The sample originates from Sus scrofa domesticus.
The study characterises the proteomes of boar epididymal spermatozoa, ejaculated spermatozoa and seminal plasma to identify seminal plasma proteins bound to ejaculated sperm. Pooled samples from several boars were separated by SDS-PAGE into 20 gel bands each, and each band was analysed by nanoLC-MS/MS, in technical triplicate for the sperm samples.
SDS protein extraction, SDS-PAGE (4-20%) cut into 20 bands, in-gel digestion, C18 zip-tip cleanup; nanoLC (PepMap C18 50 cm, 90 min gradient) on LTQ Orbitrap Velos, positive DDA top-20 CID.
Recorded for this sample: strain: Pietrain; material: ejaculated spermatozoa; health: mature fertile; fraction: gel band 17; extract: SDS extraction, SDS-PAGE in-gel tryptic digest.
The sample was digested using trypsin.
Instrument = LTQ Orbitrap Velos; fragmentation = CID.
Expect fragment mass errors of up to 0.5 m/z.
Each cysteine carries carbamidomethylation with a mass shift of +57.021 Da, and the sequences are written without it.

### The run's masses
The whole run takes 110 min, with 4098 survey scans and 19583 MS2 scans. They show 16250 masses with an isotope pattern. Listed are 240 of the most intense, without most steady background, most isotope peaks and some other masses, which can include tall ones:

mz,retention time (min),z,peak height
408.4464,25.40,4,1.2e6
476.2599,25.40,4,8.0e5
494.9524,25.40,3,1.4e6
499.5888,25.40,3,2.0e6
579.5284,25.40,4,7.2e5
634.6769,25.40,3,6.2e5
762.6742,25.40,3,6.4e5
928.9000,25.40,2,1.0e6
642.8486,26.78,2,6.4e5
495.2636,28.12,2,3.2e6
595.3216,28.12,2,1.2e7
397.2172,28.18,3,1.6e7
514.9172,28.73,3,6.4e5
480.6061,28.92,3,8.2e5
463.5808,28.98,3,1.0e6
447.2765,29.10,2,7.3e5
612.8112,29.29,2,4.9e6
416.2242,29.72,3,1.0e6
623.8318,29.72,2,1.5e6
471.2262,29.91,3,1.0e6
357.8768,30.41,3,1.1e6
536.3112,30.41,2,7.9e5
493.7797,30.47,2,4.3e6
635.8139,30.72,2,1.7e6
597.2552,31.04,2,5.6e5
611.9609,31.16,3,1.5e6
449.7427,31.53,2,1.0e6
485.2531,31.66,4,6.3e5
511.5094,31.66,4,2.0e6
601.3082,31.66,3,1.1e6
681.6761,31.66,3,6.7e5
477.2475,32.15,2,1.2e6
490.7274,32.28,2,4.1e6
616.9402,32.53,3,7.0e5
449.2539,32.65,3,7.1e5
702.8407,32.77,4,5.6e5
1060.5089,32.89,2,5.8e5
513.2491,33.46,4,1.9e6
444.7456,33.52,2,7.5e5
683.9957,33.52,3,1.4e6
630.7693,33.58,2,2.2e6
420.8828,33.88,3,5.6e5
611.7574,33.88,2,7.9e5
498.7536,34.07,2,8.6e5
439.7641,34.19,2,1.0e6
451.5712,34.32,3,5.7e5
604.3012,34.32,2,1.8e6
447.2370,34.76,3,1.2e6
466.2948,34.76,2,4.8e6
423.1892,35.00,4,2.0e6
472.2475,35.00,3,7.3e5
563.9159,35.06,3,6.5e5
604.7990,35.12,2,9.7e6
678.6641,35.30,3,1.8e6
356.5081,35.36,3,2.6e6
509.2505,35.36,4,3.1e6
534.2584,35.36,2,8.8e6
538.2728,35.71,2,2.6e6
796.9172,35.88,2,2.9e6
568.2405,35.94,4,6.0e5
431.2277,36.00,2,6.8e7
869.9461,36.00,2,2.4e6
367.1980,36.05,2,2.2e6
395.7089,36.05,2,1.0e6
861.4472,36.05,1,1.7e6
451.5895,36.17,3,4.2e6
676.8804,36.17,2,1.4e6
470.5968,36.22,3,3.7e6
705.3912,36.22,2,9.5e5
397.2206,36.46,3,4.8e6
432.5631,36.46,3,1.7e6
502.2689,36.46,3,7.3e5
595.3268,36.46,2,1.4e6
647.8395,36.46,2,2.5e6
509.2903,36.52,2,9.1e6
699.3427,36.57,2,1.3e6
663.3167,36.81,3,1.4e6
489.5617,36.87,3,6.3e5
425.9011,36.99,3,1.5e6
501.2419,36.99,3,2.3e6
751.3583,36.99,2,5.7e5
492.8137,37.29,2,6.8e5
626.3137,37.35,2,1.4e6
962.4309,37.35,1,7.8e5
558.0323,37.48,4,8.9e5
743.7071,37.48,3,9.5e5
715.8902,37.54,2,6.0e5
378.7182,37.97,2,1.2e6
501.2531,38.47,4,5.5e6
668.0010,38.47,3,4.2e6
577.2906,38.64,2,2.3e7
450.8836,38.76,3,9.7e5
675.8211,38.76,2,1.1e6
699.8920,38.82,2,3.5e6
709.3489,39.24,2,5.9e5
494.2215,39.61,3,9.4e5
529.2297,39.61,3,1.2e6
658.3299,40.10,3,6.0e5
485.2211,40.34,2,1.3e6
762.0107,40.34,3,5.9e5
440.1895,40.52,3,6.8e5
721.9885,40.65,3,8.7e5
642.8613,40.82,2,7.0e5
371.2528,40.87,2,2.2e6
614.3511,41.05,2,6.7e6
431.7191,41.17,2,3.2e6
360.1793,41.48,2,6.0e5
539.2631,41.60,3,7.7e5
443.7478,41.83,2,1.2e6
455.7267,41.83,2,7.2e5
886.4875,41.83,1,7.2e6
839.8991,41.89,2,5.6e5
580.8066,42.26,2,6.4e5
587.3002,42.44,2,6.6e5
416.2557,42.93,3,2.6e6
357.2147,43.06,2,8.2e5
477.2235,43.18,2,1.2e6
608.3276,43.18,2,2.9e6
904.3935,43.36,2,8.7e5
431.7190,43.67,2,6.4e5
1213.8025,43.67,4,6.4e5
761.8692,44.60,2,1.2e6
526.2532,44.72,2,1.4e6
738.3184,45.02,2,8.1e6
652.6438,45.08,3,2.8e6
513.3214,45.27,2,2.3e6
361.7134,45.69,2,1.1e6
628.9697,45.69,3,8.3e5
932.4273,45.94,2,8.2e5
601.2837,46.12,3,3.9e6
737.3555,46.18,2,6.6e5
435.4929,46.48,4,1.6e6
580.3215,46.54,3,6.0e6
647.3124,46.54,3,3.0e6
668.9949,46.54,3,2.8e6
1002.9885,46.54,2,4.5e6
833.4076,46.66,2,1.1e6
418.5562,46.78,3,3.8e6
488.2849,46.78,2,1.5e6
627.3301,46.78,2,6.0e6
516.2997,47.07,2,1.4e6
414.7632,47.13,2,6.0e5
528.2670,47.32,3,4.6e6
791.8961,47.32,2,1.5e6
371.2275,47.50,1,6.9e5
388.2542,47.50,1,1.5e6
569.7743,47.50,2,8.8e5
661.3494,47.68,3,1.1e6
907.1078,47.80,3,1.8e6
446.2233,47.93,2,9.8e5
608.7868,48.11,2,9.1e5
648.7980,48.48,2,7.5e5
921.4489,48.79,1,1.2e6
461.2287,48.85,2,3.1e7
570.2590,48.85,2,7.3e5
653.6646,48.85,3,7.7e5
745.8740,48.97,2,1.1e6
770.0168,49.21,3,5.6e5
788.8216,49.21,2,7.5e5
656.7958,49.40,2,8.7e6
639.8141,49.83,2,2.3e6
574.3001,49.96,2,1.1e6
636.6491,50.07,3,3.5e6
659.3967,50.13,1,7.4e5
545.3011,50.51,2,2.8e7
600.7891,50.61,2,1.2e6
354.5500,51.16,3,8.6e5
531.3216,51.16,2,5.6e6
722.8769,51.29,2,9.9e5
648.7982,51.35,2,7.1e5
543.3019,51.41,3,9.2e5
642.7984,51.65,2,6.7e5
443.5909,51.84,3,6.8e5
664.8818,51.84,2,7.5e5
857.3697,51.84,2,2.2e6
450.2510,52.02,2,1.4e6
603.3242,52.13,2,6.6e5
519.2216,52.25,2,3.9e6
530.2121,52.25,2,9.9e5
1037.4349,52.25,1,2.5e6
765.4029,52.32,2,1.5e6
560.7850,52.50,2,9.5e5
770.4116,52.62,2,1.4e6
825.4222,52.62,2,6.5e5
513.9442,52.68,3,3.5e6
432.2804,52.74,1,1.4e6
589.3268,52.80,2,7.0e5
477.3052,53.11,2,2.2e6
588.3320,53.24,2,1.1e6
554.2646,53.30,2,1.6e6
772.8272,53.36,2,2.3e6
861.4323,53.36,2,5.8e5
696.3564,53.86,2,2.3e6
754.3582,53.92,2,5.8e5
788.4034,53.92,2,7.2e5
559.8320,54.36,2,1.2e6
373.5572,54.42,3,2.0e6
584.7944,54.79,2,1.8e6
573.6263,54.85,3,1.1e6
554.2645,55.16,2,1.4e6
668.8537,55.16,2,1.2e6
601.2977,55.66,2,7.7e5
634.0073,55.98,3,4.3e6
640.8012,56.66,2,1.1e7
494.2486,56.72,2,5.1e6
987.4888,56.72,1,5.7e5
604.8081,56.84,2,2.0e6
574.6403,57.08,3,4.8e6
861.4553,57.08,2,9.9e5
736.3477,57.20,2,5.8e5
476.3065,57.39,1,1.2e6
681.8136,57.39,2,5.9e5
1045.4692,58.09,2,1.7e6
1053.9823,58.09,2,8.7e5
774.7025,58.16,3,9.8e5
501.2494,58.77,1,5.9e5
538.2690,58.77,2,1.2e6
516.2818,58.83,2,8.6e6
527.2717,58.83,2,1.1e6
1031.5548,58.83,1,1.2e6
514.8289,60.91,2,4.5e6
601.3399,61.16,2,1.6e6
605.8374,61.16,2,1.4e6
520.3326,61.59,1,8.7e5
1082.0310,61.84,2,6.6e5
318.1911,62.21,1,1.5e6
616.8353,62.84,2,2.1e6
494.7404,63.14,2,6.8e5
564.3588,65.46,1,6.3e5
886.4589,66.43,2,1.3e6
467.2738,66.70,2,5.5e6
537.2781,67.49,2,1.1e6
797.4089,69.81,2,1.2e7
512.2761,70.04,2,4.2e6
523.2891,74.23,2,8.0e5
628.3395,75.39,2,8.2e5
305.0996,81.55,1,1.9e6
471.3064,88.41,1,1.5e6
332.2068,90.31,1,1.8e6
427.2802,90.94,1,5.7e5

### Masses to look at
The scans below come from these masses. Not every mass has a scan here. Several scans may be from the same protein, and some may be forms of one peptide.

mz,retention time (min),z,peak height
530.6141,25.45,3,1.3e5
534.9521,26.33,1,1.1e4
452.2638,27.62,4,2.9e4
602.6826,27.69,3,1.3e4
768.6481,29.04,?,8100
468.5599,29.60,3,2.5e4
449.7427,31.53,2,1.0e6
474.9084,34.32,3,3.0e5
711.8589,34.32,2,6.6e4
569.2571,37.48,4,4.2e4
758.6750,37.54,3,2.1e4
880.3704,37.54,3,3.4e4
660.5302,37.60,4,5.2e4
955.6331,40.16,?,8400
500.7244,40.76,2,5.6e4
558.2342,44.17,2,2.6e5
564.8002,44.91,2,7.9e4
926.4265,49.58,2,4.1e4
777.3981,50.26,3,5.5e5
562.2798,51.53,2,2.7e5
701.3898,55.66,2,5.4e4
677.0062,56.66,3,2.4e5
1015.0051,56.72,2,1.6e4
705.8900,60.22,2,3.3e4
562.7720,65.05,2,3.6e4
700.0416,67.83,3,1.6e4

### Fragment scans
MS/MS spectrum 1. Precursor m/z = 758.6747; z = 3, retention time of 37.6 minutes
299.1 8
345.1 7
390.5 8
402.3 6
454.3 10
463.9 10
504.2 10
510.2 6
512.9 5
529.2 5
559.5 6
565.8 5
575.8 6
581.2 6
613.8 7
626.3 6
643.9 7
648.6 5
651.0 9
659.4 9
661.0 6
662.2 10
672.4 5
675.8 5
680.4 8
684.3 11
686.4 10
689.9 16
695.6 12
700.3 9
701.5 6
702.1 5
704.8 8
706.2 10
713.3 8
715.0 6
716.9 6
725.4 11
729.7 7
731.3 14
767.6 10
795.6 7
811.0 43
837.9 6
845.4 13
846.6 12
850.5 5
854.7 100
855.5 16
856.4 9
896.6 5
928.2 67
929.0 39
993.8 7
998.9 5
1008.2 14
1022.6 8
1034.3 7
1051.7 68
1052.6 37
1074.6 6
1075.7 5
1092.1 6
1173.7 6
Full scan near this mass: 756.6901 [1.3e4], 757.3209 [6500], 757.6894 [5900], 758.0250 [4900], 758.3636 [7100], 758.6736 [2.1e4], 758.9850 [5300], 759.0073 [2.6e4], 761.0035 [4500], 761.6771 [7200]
Peak labels:
y5	626.3
y8(2+) +VNS	463.9
y11(2+) +FED	659.4
y13(2+) +SE	767.6
y14(2+) +S	811.0
y15(2+) +S	854.7
y16(2+) +F	928.2
y17(2+) +C	1008.2
y18(2+) +S	1051.7
y19(3+) +A	725.4
y15-18(2+)	845.4
Candidate: TASCFSSSEFEDVNSHVSKR
Estimated confidence: 0.99

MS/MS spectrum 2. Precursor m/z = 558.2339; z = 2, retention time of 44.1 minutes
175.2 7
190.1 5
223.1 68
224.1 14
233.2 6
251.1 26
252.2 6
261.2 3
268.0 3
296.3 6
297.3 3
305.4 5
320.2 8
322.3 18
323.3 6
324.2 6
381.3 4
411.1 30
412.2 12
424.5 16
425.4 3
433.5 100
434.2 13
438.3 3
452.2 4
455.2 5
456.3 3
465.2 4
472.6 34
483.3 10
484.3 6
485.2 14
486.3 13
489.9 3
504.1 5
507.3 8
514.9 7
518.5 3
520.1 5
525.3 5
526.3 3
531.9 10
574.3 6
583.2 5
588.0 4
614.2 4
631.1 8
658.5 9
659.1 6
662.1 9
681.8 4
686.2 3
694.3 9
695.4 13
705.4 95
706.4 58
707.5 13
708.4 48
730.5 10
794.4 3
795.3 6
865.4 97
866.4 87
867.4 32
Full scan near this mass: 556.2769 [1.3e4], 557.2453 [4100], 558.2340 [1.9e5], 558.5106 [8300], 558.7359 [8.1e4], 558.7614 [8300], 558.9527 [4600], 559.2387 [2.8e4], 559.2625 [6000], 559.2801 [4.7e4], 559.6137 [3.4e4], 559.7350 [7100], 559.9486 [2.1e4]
Peak labels:
y1 +R	175.2
y2 +F	322.3
y3 +Y	485.2
y5 +YG	705.4
y6 +C	865.4
y6(2+)	433.5
b2 +SY	251.1
b3 +C	411.1
b4 +Y	574.3
b5 +G	631.1
b6 +Y	794.4
y4-17	525.3
b2-18	233.2
a2	223.1
Candidate: SYCYGYFR
Estimated confidence: 0.99

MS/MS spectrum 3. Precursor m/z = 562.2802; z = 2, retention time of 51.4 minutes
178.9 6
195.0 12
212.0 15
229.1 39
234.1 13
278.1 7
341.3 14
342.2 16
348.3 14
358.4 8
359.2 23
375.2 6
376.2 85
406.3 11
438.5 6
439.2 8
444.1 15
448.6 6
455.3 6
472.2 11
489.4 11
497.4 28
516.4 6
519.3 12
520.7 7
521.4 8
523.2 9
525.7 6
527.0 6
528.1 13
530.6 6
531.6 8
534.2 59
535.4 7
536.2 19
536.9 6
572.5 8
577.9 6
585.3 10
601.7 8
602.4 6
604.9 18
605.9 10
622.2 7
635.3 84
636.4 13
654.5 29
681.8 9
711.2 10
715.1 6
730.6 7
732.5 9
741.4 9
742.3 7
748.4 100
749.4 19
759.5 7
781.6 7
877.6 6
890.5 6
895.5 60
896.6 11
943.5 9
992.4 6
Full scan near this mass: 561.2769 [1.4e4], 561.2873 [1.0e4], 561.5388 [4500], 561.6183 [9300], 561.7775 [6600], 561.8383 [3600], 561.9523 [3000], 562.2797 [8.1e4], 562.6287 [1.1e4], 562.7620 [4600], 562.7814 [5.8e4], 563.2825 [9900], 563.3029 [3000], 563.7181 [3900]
Peak labels:
y2 +SK	234.1
y4 +WN	534.2
y5 +T	635.3
y6 +L	748.4
y7 +F	895.5
b2 +NN	229.1
b3 +F	376.2
b7	890.5
y4-18	516.4
y7-18	877.6
b2-17	212.0
b3-17	359.2
b4-17	472.2
y3 or a3	348.3
y5 M+1	636.4
y6 M+1	749.4
y7 M+1	896.6
Candidate: NNFLTWNSK
Estimated confidence: 0.99

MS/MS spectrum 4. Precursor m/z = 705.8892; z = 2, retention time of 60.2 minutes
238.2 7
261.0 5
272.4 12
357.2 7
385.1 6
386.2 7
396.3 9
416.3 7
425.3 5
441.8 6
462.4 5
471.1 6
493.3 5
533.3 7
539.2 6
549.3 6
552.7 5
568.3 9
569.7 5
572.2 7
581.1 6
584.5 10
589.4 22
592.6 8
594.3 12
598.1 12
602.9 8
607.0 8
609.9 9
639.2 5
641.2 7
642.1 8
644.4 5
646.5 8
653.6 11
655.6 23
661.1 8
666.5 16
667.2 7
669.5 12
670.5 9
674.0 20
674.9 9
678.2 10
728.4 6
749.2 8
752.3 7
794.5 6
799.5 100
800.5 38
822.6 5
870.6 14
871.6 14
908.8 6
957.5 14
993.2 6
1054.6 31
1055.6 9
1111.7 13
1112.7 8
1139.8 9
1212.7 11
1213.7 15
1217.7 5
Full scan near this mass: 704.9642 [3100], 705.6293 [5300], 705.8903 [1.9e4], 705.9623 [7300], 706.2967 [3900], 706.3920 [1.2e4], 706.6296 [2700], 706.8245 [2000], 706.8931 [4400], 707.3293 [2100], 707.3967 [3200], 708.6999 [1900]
Peak labels:
y3 +IPR	385.1
y5 +GF	589.4
y7 +PL	799.5
y8 +A	870.6
y9 +S	957.5
y10 +P	1054.6
y11 +G	1111.7
y12 +T	1212.7
y12(2+)	607.0
y13(2+) +P	655.6
b4	357.2
b9	822.6
b12 +GFI	1139.8
y12-18(2+)	598.1
b7-18	594.3
a9	794.5
y2 or a3	272.4
y7 M+1	800.5
y10 M+1	1055.6
y11 M+1	1112.7
Candidate: TPTGPSAPLGFIPR
Estimated confidence: 0.99

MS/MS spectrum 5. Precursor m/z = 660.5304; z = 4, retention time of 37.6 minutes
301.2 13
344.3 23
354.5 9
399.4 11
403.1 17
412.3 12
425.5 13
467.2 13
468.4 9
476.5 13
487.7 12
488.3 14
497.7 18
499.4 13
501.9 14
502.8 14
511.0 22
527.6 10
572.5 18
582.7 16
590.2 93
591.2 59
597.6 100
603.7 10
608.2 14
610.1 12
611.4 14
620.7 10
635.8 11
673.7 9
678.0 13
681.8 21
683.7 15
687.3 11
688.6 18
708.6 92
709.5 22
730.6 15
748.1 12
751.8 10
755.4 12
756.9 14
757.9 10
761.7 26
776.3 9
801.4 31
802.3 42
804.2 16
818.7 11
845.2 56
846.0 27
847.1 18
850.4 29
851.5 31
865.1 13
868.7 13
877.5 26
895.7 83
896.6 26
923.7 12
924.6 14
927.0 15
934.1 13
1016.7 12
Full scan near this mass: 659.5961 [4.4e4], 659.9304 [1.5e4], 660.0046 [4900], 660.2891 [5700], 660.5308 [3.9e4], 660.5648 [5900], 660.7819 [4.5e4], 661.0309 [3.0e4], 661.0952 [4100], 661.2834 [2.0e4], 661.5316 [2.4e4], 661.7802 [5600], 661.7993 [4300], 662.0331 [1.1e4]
Peak labels:
y6	688.6
y7 +Y	851.5
y11(2+)	708.6
y12(2+) +W	801.4
y13(2+) +S	845.2
y14(2+) +T	895.7
y14(3+)	597.6
b2 +HY	301.2
b4 +CE	590.2
b5 +P	687.3
b5(2+)	344.3
b6 +Y	850.4
b7(2+) +T	476.5
b11(2+)	756.9
Candidate: HYCEPYTSWCQEM[Oxidation]YSQTKPK
Estimated confidence: 0.99

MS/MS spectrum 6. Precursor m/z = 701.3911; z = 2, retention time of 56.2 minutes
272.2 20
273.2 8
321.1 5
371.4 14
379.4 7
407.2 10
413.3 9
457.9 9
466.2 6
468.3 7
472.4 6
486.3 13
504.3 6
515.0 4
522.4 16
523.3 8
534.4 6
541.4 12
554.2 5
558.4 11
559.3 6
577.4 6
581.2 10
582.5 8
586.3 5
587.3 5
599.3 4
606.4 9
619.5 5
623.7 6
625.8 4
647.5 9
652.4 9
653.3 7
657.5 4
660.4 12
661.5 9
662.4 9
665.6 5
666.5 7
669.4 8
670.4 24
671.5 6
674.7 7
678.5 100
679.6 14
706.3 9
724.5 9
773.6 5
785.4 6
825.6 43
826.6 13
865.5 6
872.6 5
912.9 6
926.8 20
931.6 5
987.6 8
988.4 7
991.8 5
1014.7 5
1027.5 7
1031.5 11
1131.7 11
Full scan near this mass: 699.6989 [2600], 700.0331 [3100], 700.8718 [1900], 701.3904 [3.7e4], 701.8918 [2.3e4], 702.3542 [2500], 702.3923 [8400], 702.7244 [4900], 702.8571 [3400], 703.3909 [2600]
Peak labels:
y2 +PR	272.2
y3 +V	371.4
y6 +PPL	678.5
y7 +F	825.6
y7(2+)	413.3
y8 +T	926.8
y9 +T	1027.5
b6	577.4
b7 +F	724.5
b10 +PPL	1031.5
b7-18	706.3
y6 M+1	679.6
y7 M+1	826.6
Candidate: ATTTTTFPPLVPR
Estimated confidence: 0.99

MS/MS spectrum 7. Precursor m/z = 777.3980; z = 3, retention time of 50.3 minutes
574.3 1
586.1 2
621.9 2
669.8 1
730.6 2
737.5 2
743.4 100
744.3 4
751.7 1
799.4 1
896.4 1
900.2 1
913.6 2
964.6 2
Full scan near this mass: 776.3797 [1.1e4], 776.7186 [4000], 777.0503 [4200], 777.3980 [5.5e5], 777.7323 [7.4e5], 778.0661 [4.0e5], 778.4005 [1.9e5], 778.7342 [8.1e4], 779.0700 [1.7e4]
Peak labels: none made
Candidate: none found

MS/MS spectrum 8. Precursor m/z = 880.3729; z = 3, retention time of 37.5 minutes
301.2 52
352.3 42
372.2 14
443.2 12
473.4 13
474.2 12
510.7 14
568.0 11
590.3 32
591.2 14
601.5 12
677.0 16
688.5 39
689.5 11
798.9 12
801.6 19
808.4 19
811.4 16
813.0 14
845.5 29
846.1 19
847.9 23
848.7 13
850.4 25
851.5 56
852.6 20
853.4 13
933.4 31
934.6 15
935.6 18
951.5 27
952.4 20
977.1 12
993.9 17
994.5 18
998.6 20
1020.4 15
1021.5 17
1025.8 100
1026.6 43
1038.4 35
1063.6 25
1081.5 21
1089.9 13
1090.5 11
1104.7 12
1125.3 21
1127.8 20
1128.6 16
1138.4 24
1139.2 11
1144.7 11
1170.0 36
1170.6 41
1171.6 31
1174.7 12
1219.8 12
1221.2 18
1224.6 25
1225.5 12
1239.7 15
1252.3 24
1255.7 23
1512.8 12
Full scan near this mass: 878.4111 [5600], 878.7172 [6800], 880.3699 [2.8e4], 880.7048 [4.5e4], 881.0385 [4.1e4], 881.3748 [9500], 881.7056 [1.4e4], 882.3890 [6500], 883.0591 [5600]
Same neutral mass as scan 5, in a different charge state and at about the same time. Shared peaks include scan 5's b2, b4, b6, y6, y7 and y12(2+).
Peak labels:
y4	473.4
y5 +Q	601.5
y6 +S	688.5
y7 +Y	851.5
y8 +M[Oxidation]	998.6
y10 +QE	1255.7
y12(2+) +WC	801.6
y15(2+) +YTS	977.1
y16(2+) +P	1025.8
y18(2+) +CE	1170.0
b2 +HY	301.2
b4 +CE	590.3
b6 +PY	850.4
b7 +T	951.5
b8 +S	1038.4
b9 +W	1224.6
b3-18	443.2
b7-18	933.4
b4 M+1	591.2
y6 M+1	689.5
y7 M+1	852.6
b7-18 M+1	934.6
b7 M+1	952.4
b9 M+1	1225.5
Candidate: HYCEPYTSWCQEM[Oxidation]YSQTKPK
Estimated confidence: 0.99

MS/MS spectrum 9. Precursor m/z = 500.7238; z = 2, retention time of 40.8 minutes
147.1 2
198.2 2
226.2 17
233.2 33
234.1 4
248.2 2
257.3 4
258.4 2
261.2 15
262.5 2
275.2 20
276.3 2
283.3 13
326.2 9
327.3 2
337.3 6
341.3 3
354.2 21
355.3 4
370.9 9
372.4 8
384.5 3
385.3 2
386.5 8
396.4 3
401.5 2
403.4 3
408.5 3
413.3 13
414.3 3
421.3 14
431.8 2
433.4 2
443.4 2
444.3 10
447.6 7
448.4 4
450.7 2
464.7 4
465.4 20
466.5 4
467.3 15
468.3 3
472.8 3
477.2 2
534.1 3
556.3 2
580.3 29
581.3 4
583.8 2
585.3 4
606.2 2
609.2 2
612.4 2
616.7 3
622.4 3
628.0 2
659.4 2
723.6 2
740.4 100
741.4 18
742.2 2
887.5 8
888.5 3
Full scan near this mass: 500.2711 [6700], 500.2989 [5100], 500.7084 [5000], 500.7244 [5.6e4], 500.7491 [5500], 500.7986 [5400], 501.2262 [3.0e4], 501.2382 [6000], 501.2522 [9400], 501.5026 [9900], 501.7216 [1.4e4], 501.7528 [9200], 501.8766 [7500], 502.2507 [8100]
Peak labels:
y3 +CCK	467.3
y4 +L	580.3
y5 +C	740.4
y5(2+)	370.9
y6 +F	887.5
y6(2+)	444.3
b2 +IF	261.2
b3 +C	421.3
b3-18	403.4
a2	233.2
y3 M+1	468.3
y4 M+1	581.3
y5 M+1	741.4
y6 M+1	888.5
Candidate: IFCLCCK
Estimated confidence: 0.95

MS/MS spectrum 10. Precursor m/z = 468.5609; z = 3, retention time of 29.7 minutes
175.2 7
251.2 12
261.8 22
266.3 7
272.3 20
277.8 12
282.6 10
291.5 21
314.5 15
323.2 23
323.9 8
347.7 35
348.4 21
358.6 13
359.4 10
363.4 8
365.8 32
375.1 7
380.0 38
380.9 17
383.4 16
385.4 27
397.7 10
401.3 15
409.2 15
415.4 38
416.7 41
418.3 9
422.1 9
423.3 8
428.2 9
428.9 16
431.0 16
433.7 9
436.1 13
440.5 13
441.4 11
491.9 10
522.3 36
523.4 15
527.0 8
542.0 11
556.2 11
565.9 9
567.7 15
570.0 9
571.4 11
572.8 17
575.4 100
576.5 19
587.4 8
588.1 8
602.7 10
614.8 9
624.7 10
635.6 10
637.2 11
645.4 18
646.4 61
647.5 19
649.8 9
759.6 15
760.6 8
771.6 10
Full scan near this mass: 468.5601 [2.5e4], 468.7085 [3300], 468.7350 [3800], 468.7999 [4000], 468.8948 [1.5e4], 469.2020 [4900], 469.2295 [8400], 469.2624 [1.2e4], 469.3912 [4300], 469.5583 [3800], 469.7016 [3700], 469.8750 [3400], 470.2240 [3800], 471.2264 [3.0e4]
Peak labels:
y5	575.4
y6 +A	646.4
y6(2+)	323.9
y7 +L	759.6
b2 +LH	251.2
b5 +CSM[Oxidation]	645.4
b6(2+) +L	380.0
b7(2+) +A	415.4
b10(2+) +EDA	572.8
y5 M+1	576.5
y6 M+1	647.5
y7 M+1	760.6
Candidate: LHCSM[Oxidation]LAEDAIK
Estimated confidence: 0.25
Other possibilities: none of these (confidence 0.75)

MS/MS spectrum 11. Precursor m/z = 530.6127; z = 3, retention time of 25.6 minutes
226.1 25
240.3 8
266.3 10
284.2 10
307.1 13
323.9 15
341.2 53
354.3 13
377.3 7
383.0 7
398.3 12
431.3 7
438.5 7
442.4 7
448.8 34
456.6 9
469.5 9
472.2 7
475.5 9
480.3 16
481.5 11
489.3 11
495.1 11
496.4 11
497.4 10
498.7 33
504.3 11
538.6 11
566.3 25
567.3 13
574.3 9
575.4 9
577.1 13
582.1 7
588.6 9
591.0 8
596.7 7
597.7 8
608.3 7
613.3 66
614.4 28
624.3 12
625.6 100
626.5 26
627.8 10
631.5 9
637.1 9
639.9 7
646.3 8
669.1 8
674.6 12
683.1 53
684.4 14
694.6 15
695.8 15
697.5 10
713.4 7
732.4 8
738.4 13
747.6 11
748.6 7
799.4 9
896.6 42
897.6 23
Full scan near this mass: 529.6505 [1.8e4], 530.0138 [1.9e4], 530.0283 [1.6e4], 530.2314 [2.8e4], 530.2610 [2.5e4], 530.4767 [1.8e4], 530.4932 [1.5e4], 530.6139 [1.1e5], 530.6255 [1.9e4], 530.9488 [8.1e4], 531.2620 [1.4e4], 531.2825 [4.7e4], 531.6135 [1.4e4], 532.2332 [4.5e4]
Peak labels:
y6	613.3
y6(2+)	307.1
y8 +SV	799.4
y9 +P	896.6
y9(2+)	448.8
y11(2+) +QK	577.1
y12(2+) +P	625.6
y13(2+) +D	683.1
y14(3+) +Q	498.7
b2 +PQ	226.1
b3 +D	341.2
b5 +PQ	566.3
b9(2+)	489.3
b9-18(2+)	480.3
b14-18(2+)	713.4
y6 M+1	614.4
y9 M+1	897.6
Candidate: PQDPQKPSVPSQGPK
Estimated confidence: 0.99

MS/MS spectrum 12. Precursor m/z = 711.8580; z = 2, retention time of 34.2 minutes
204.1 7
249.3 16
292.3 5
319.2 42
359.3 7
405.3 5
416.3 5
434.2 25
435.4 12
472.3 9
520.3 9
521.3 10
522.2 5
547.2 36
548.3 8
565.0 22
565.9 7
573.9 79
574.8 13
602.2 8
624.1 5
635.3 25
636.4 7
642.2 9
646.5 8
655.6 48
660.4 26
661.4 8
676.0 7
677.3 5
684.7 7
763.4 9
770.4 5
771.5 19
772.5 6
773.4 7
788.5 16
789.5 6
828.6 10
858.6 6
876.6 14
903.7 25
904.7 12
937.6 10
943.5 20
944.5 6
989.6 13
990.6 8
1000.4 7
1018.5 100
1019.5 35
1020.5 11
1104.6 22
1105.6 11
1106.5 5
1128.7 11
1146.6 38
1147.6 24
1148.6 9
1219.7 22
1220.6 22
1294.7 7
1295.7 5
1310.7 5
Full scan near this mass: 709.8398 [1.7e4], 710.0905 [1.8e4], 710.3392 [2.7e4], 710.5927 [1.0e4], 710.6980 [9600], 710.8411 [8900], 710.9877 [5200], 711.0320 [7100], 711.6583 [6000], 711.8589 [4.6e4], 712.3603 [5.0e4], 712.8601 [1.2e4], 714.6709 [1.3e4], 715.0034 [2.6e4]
Peak labels:
y2 +GK	204.1
y3 +D	319.2
y4 +D	434.2
y5 +L	547.2
y6 +L	660.4
y7 +Q	788.5
y9 +DD	1018.5
y10 +K	1146.6
y10(2+)	573.9
y11(2+) +Y	655.6
b3 +LYK	405.3
b4 +D	520.3
b5 +D	635.3
b6 +Q	763.4
b7 +L	876.6
b8 +L	989.6
b9 +D	1104.6
b10 +D	1219.7
y4-18	416.3
y7-18	770.4
y7-17	771.5
y9-18	1000.4
y10-18	1128.7
y10-18(2+)	565.0
y11-18(2+)	646.5
b7-18	858.6
a2	249.3
y5 M+1	548.3
b5 M+1	636.4
y6 M+1	661.4
y7-17 M+1	772.5
y7 M+1	789.5
b8 M+1	990.6
y9 M+1	1019.5
b9 M+1	1105.6
y10 M+1	1147.6
Candidate: LYKDDQLLDDGK
Estimated confidence: 0.99

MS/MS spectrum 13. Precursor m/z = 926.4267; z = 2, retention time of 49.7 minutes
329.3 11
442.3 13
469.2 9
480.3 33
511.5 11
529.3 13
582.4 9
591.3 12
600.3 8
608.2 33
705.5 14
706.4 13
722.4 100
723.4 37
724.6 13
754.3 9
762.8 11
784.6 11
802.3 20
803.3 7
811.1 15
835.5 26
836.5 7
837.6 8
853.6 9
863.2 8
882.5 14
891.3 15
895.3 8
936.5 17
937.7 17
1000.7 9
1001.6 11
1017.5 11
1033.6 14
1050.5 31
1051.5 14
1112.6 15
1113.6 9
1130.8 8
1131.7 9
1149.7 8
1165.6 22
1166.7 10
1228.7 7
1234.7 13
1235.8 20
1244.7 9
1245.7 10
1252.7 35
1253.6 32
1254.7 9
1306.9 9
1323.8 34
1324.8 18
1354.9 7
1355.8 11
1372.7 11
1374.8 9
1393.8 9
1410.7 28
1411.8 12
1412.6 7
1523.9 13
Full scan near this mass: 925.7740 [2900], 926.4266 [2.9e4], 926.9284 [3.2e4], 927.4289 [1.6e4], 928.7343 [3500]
Peak labels:
y3 +W[Dioxidation]SR	480.3
y4 +Q	608.2
y5 +N	722.4
y6 +L	835.5
y7 +T	936.5
y8 +N	1050.5
y9 +D	1165.6
y10 +S	1252.7
y11 +A	1323.8
y12 +S	1410.7
y13 +L	1523.9
y16(2+) +AAD	891.3
b4	329.3
b5 +L	442.3
b6 +S	529.3
b7 +A	600.3
b9 +SD	802.3
b11 +NT	1017.5
b13 +LN	1244.7
b14 +Q	1372.7
y4-17	591.3
b7-18	582.4
b12-18	1112.6
b14-18	1354.9
b14-17	1355.8
y5 M+1	723.4
b9 M+1	803.3
y6 M+1	836.5
y8 M+1	1051.5
y9 M+1	1166.7
y10 M+1	1253.6
y11 M+1	1324.8
y12 M+1	1411.8
Candidate: AAADLSASDNTLNQW[Dioxidation]SR
Estimated confidence: 0.85
Other possibilities: none of these (confidence 0.15)

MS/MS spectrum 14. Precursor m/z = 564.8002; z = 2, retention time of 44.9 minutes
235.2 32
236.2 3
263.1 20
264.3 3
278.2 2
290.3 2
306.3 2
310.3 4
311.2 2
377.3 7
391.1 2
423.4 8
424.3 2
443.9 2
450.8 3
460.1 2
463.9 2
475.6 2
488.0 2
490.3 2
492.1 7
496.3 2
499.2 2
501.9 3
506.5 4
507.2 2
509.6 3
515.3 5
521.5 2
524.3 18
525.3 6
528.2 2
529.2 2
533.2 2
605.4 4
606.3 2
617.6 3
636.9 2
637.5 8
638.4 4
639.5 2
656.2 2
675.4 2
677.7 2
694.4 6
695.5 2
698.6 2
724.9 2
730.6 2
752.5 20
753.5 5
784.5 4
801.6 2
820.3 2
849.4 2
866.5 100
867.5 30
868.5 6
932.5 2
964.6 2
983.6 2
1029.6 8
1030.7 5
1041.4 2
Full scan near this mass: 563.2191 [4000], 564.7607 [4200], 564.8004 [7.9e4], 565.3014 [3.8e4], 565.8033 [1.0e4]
Peak labels:
y2 +YK	310.3
y3 +L	423.4
y4 +T	524.3
y5 +I	637.5
y6 +D	752.5
y7 +N	866.5
y8 +Y	1029.6
y8(2+)	515.3
b3 +VYN	377.3
b5 +DI	605.4
b7-18	801.6
b8-18	964.6
a2	235.2
b2 or y4(2+)	263.1
y3 M+1	424.3
y4 M+1	525.3
b5 M+1	606.3
y5 M+1	638.4
y6 M+1	753.5
y7 M+1	867.5
y8 M+1	1030.7
Candidate: VYNDITLYK
Estimated confidence: 0.99

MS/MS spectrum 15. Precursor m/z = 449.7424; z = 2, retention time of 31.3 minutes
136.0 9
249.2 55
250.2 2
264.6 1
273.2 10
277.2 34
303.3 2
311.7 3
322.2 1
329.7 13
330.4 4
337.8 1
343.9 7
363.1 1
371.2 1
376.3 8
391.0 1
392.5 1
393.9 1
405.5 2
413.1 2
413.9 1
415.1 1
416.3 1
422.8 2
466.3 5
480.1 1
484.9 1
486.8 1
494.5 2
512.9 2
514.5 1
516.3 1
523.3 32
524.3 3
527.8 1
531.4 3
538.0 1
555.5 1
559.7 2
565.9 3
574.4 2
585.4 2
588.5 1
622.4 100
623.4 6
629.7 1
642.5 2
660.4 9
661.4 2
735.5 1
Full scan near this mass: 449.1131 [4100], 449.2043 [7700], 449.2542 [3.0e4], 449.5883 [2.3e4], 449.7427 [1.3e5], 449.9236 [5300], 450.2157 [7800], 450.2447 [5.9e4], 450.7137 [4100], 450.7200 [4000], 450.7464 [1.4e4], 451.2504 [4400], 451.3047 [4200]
Peak labels:
y3 +YQR	466.3
y4 +G	523.3
y5 +V	622.4
y5(2+)	311.7
b2 +YI	277.2
b3 +V	376.3
a2	249.2
y4 M+1	524.3
y5 M+1	623.4
Candidate: YIVGYQR
Estimated confidence: 0.95

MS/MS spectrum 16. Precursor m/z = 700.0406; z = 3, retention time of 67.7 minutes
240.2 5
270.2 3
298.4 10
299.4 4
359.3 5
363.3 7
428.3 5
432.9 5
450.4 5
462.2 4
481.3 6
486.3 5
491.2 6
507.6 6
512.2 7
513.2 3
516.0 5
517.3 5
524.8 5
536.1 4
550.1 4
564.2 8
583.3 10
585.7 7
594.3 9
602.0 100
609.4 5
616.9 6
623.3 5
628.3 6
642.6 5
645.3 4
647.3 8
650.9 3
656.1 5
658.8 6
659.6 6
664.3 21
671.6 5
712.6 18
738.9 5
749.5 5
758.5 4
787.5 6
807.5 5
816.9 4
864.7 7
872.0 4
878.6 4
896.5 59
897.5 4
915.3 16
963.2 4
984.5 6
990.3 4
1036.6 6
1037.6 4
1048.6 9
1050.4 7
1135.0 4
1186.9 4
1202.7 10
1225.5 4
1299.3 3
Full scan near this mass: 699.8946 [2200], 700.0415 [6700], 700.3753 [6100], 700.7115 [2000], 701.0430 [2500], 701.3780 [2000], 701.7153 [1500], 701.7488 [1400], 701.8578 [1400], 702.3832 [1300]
Peak labels:
y3 +FW[Dioxidation]K	512.2
y4 +A	583.3
y7 +PAL	864.7
y9 +PS	1048.6
y11 +PG	1202.7
y11(2+)	602.0
y17(2+)	915.3
b2 +LR	270.2
b6	712.6
b8 +PS	896.5
b4-18	450.4
b8-18	878.6
y3 M+1	513.2
b8 M+1	897.5
Candidate: LRPTPFPSPGPSPALAFW[Dioxidation]K
Estimated confidence: 0.40
Other possibilities: none of these (confidence 0.60)

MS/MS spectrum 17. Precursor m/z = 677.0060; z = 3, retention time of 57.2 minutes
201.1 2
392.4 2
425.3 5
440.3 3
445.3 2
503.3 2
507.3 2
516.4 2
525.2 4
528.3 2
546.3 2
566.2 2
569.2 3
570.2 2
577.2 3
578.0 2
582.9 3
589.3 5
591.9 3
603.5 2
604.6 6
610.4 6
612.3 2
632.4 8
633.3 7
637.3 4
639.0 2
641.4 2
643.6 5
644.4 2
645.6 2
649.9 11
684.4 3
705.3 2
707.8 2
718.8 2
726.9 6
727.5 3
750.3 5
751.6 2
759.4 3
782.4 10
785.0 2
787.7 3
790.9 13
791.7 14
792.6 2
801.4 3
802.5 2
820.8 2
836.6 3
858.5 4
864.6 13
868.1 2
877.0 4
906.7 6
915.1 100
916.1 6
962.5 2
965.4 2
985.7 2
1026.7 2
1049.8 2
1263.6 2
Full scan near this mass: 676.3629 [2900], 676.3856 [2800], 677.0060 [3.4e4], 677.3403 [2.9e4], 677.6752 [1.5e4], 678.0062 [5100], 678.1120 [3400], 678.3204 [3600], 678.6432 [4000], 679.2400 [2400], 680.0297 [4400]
Peak labels:
y7(2+)	425.3
y9(2+) +EA	525.2
y10(2+) +Q	589.3
y12(2+) +QF	726.9
y13(2+) +Q	790.9
y14(2+) +F	864.6
y15(2+) +T	915.1
b2 +TV	201.1
b5 +TFQ	577.2
y6-18	684.4
Candidate: TVTFQQFQEAM[Oxidation]KELGQK
Estimated confidence: 0.90

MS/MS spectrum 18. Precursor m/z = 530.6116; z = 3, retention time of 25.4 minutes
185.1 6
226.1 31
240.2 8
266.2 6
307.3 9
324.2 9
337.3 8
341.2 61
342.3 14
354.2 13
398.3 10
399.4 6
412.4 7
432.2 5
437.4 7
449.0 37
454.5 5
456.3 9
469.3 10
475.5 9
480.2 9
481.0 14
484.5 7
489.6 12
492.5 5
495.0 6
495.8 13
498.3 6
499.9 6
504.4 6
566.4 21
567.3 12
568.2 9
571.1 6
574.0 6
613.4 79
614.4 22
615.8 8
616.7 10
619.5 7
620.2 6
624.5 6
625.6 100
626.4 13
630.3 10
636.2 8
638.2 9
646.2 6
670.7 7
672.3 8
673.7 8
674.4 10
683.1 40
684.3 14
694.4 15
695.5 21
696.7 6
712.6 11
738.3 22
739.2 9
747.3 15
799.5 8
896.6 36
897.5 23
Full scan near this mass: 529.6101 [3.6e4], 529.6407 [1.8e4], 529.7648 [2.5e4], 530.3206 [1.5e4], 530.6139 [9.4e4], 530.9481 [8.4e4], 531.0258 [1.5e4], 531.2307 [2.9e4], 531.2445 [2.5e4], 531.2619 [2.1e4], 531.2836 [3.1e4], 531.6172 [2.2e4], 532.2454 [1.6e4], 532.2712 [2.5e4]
Same precursor as scan 11 and at about the same time. The peaks in common include that scan's b9(2+), y6, y6(2+), y8, y9, y9(2+), y12(2+) and y13(2+).
Peak labels:
y6	613.4
y6(2+)	307.3
y7 +V	712.6
y8 +S	799.5
y9 +P	896.6
y9(2+)	449.0
y12(2+) +PQK	625.6
y13(2+) +D	683.1
y14(2+) +Q	747.3
b2 +PQ	226.1
b3 +D	341.2
b5 +PQ	566.4
b6 +K	694.4
b9(2+) +PSV	489.6
y4-17	412.4
b3-17	324.2
y6 M+1	614.4
y9 M+1	897.5
Candidate: PQDPQKPSVPSQGPK
Estimated confidence: 0.99

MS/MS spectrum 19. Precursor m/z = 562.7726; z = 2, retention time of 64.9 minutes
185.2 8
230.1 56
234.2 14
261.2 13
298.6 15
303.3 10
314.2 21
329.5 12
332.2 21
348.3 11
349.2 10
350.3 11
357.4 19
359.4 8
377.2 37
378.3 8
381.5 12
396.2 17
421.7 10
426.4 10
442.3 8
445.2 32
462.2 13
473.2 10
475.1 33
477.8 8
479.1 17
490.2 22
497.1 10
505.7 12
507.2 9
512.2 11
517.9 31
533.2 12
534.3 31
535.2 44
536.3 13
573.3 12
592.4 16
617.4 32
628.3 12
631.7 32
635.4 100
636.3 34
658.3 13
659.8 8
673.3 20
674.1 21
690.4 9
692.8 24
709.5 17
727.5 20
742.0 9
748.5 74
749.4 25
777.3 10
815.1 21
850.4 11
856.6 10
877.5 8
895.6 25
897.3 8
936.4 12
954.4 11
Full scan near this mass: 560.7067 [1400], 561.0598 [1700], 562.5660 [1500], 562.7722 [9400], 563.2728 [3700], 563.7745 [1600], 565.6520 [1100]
Compared with scan 3, the neutral mass is about 0.98 Da heavier. Shared peaks include that scan's y2, y4, y5, y6 and y7.
Peak labels:
y2 +SK	234.2
y3 +N	348.3
y4 +W	534.3
y5 +T	635.4
y6 +L	748.5
y7 +F	895.6
b2 +NN[Deamidated]	230.1
b3 +F	377.2
b4 +L	490.2
b6 +TW	777.3
y7-18	877.5
b5-18	573.3
b3 M+1	378.3
y5 M+1	636.3
y6 M+1	749.4
Candidate: NN[Deamidated]FLTWNSK
Estimated confidence: 0.50
Other possibilities: N[Deamidated]NFLTWNSK (confidence 0.45)
These differ only in where the modification sits.

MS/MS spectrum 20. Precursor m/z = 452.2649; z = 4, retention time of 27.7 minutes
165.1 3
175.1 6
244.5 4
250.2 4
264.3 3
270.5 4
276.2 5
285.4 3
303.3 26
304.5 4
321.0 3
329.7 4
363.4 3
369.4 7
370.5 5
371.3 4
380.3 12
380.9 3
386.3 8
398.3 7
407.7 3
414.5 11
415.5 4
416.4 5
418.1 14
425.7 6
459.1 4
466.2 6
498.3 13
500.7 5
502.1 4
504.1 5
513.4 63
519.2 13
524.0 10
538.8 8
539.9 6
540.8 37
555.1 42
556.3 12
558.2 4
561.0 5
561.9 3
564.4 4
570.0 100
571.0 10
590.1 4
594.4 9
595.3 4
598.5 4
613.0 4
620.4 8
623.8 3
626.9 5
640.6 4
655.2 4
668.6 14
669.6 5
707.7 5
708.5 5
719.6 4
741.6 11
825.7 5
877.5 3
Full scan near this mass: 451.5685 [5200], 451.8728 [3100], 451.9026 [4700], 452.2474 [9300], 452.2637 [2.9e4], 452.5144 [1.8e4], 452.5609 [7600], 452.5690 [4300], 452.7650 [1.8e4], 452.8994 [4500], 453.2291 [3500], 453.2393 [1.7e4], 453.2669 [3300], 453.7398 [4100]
Peak labels:
y2 +QR	303.3
y6	741.6
y8(2+) +KR	513.4
y9(2+) +L	570.0
y10(3+) +I	418.1
y11(2+) +G	655.2
y12(2+) +E	719.6
y14(2+) +IV	825.7
b3 +RIV	369.4
b4 +E	498.3
b6 +GI	668.6
b6 M+1	669.6
Candidate: RIVEGILKRPPDEQR
Estimated confidence: 0.95

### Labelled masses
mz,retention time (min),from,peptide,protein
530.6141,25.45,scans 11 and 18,PQDPQKPSVPSQGPK,Ciliary microtubule inner protein 3 (A0A4X1SHK7)
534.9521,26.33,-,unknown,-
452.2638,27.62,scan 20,RIVEGILKRPPDEQR,Elongin-B (A0A8D1YA43)
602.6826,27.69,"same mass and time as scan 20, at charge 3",RIVEGILKRPPDEQR,Elongin-B (A0A8D1YA43)
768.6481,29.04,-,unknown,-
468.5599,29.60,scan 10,LHCSM[Oxidation]LAEDAIK (only a guess),"ISCU, if the peptide is right"
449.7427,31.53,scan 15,YIVGYQR,REG4
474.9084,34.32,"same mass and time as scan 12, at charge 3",LYKDDQLLDDGK,Elongin-B (A0A8D1YA43)
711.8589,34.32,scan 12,LYKDDQLLDDGK,Elongin-B (A0A8D1YA43)
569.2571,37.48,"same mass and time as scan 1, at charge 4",TASCFSSSEFEDVNSHVSKR,TEX48
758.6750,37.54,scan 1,TASCFSSSEFEDVNSHVSKR,TEX48
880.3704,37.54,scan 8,HYCEPYTSWCQEM[Oxidation]YSQTKPK,APOO
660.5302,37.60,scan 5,HYCEPYTSWCQEM[Oxidation]YSQTKPK,APOO
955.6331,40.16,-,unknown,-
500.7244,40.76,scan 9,IFCLCCK,TEX48
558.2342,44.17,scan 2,SYCYGYFR,REG4
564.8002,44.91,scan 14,VYNDITLYK,Family with sequence similarity 183 member A (A0A8D1UYS6)
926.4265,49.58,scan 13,AAADLSASDNTLNQW[Dioxidation]SR,C4H1orf56
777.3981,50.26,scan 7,unknown,-
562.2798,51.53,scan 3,NNFLTWNSK,REG4
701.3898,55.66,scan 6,ATTTTTFPPLVPR,C4H1orf56
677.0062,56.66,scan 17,TVTFQQFQEAM[Oxidation]KELGQK,TPPP2
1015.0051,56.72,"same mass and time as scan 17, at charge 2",TVTFQQFQEAM[Oxidation]KELGQK,TPPP2
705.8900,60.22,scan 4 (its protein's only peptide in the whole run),TPTGPSAPLGFIPR,Chordin-like protein 2 isoform 1 (A0A480JPF6) (rests on one peptide)
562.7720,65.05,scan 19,NN[Deamidated]FLTWNSK (site uncertain),REG4
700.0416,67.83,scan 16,LRPTPFPSPGPSPALAFW[Dioxidation]K (only a guess),"C4H1orf56, if the peptide is right"

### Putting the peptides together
- Scans 1 and 9: 2 peptides of Testis expressed 48 (TEX48, A0A8D0RZV3). These scans cover residues 11-17 and 75-94 of its 119 residues.
- Scans 2, 3, 15 and 19: 3 peptides of Rerating family member 4 (REG4, A0A8D1F7Q1). These scans cover residues 39-46, 82-88 and 136-144 of its 158 residues.
- Scans 6 and 13: 2 peptides of Protein MENT (C4H1orf56, A0A8D0XNL4). These scans cover residues 160-176 and 282-294 of its 349 residues. Scan 16 may belong here too.
- Scans 12 and 20: 2 peptides of Elongin-B (A0A8D1YA43). These scans cover residues 139-165 of its 228 residues.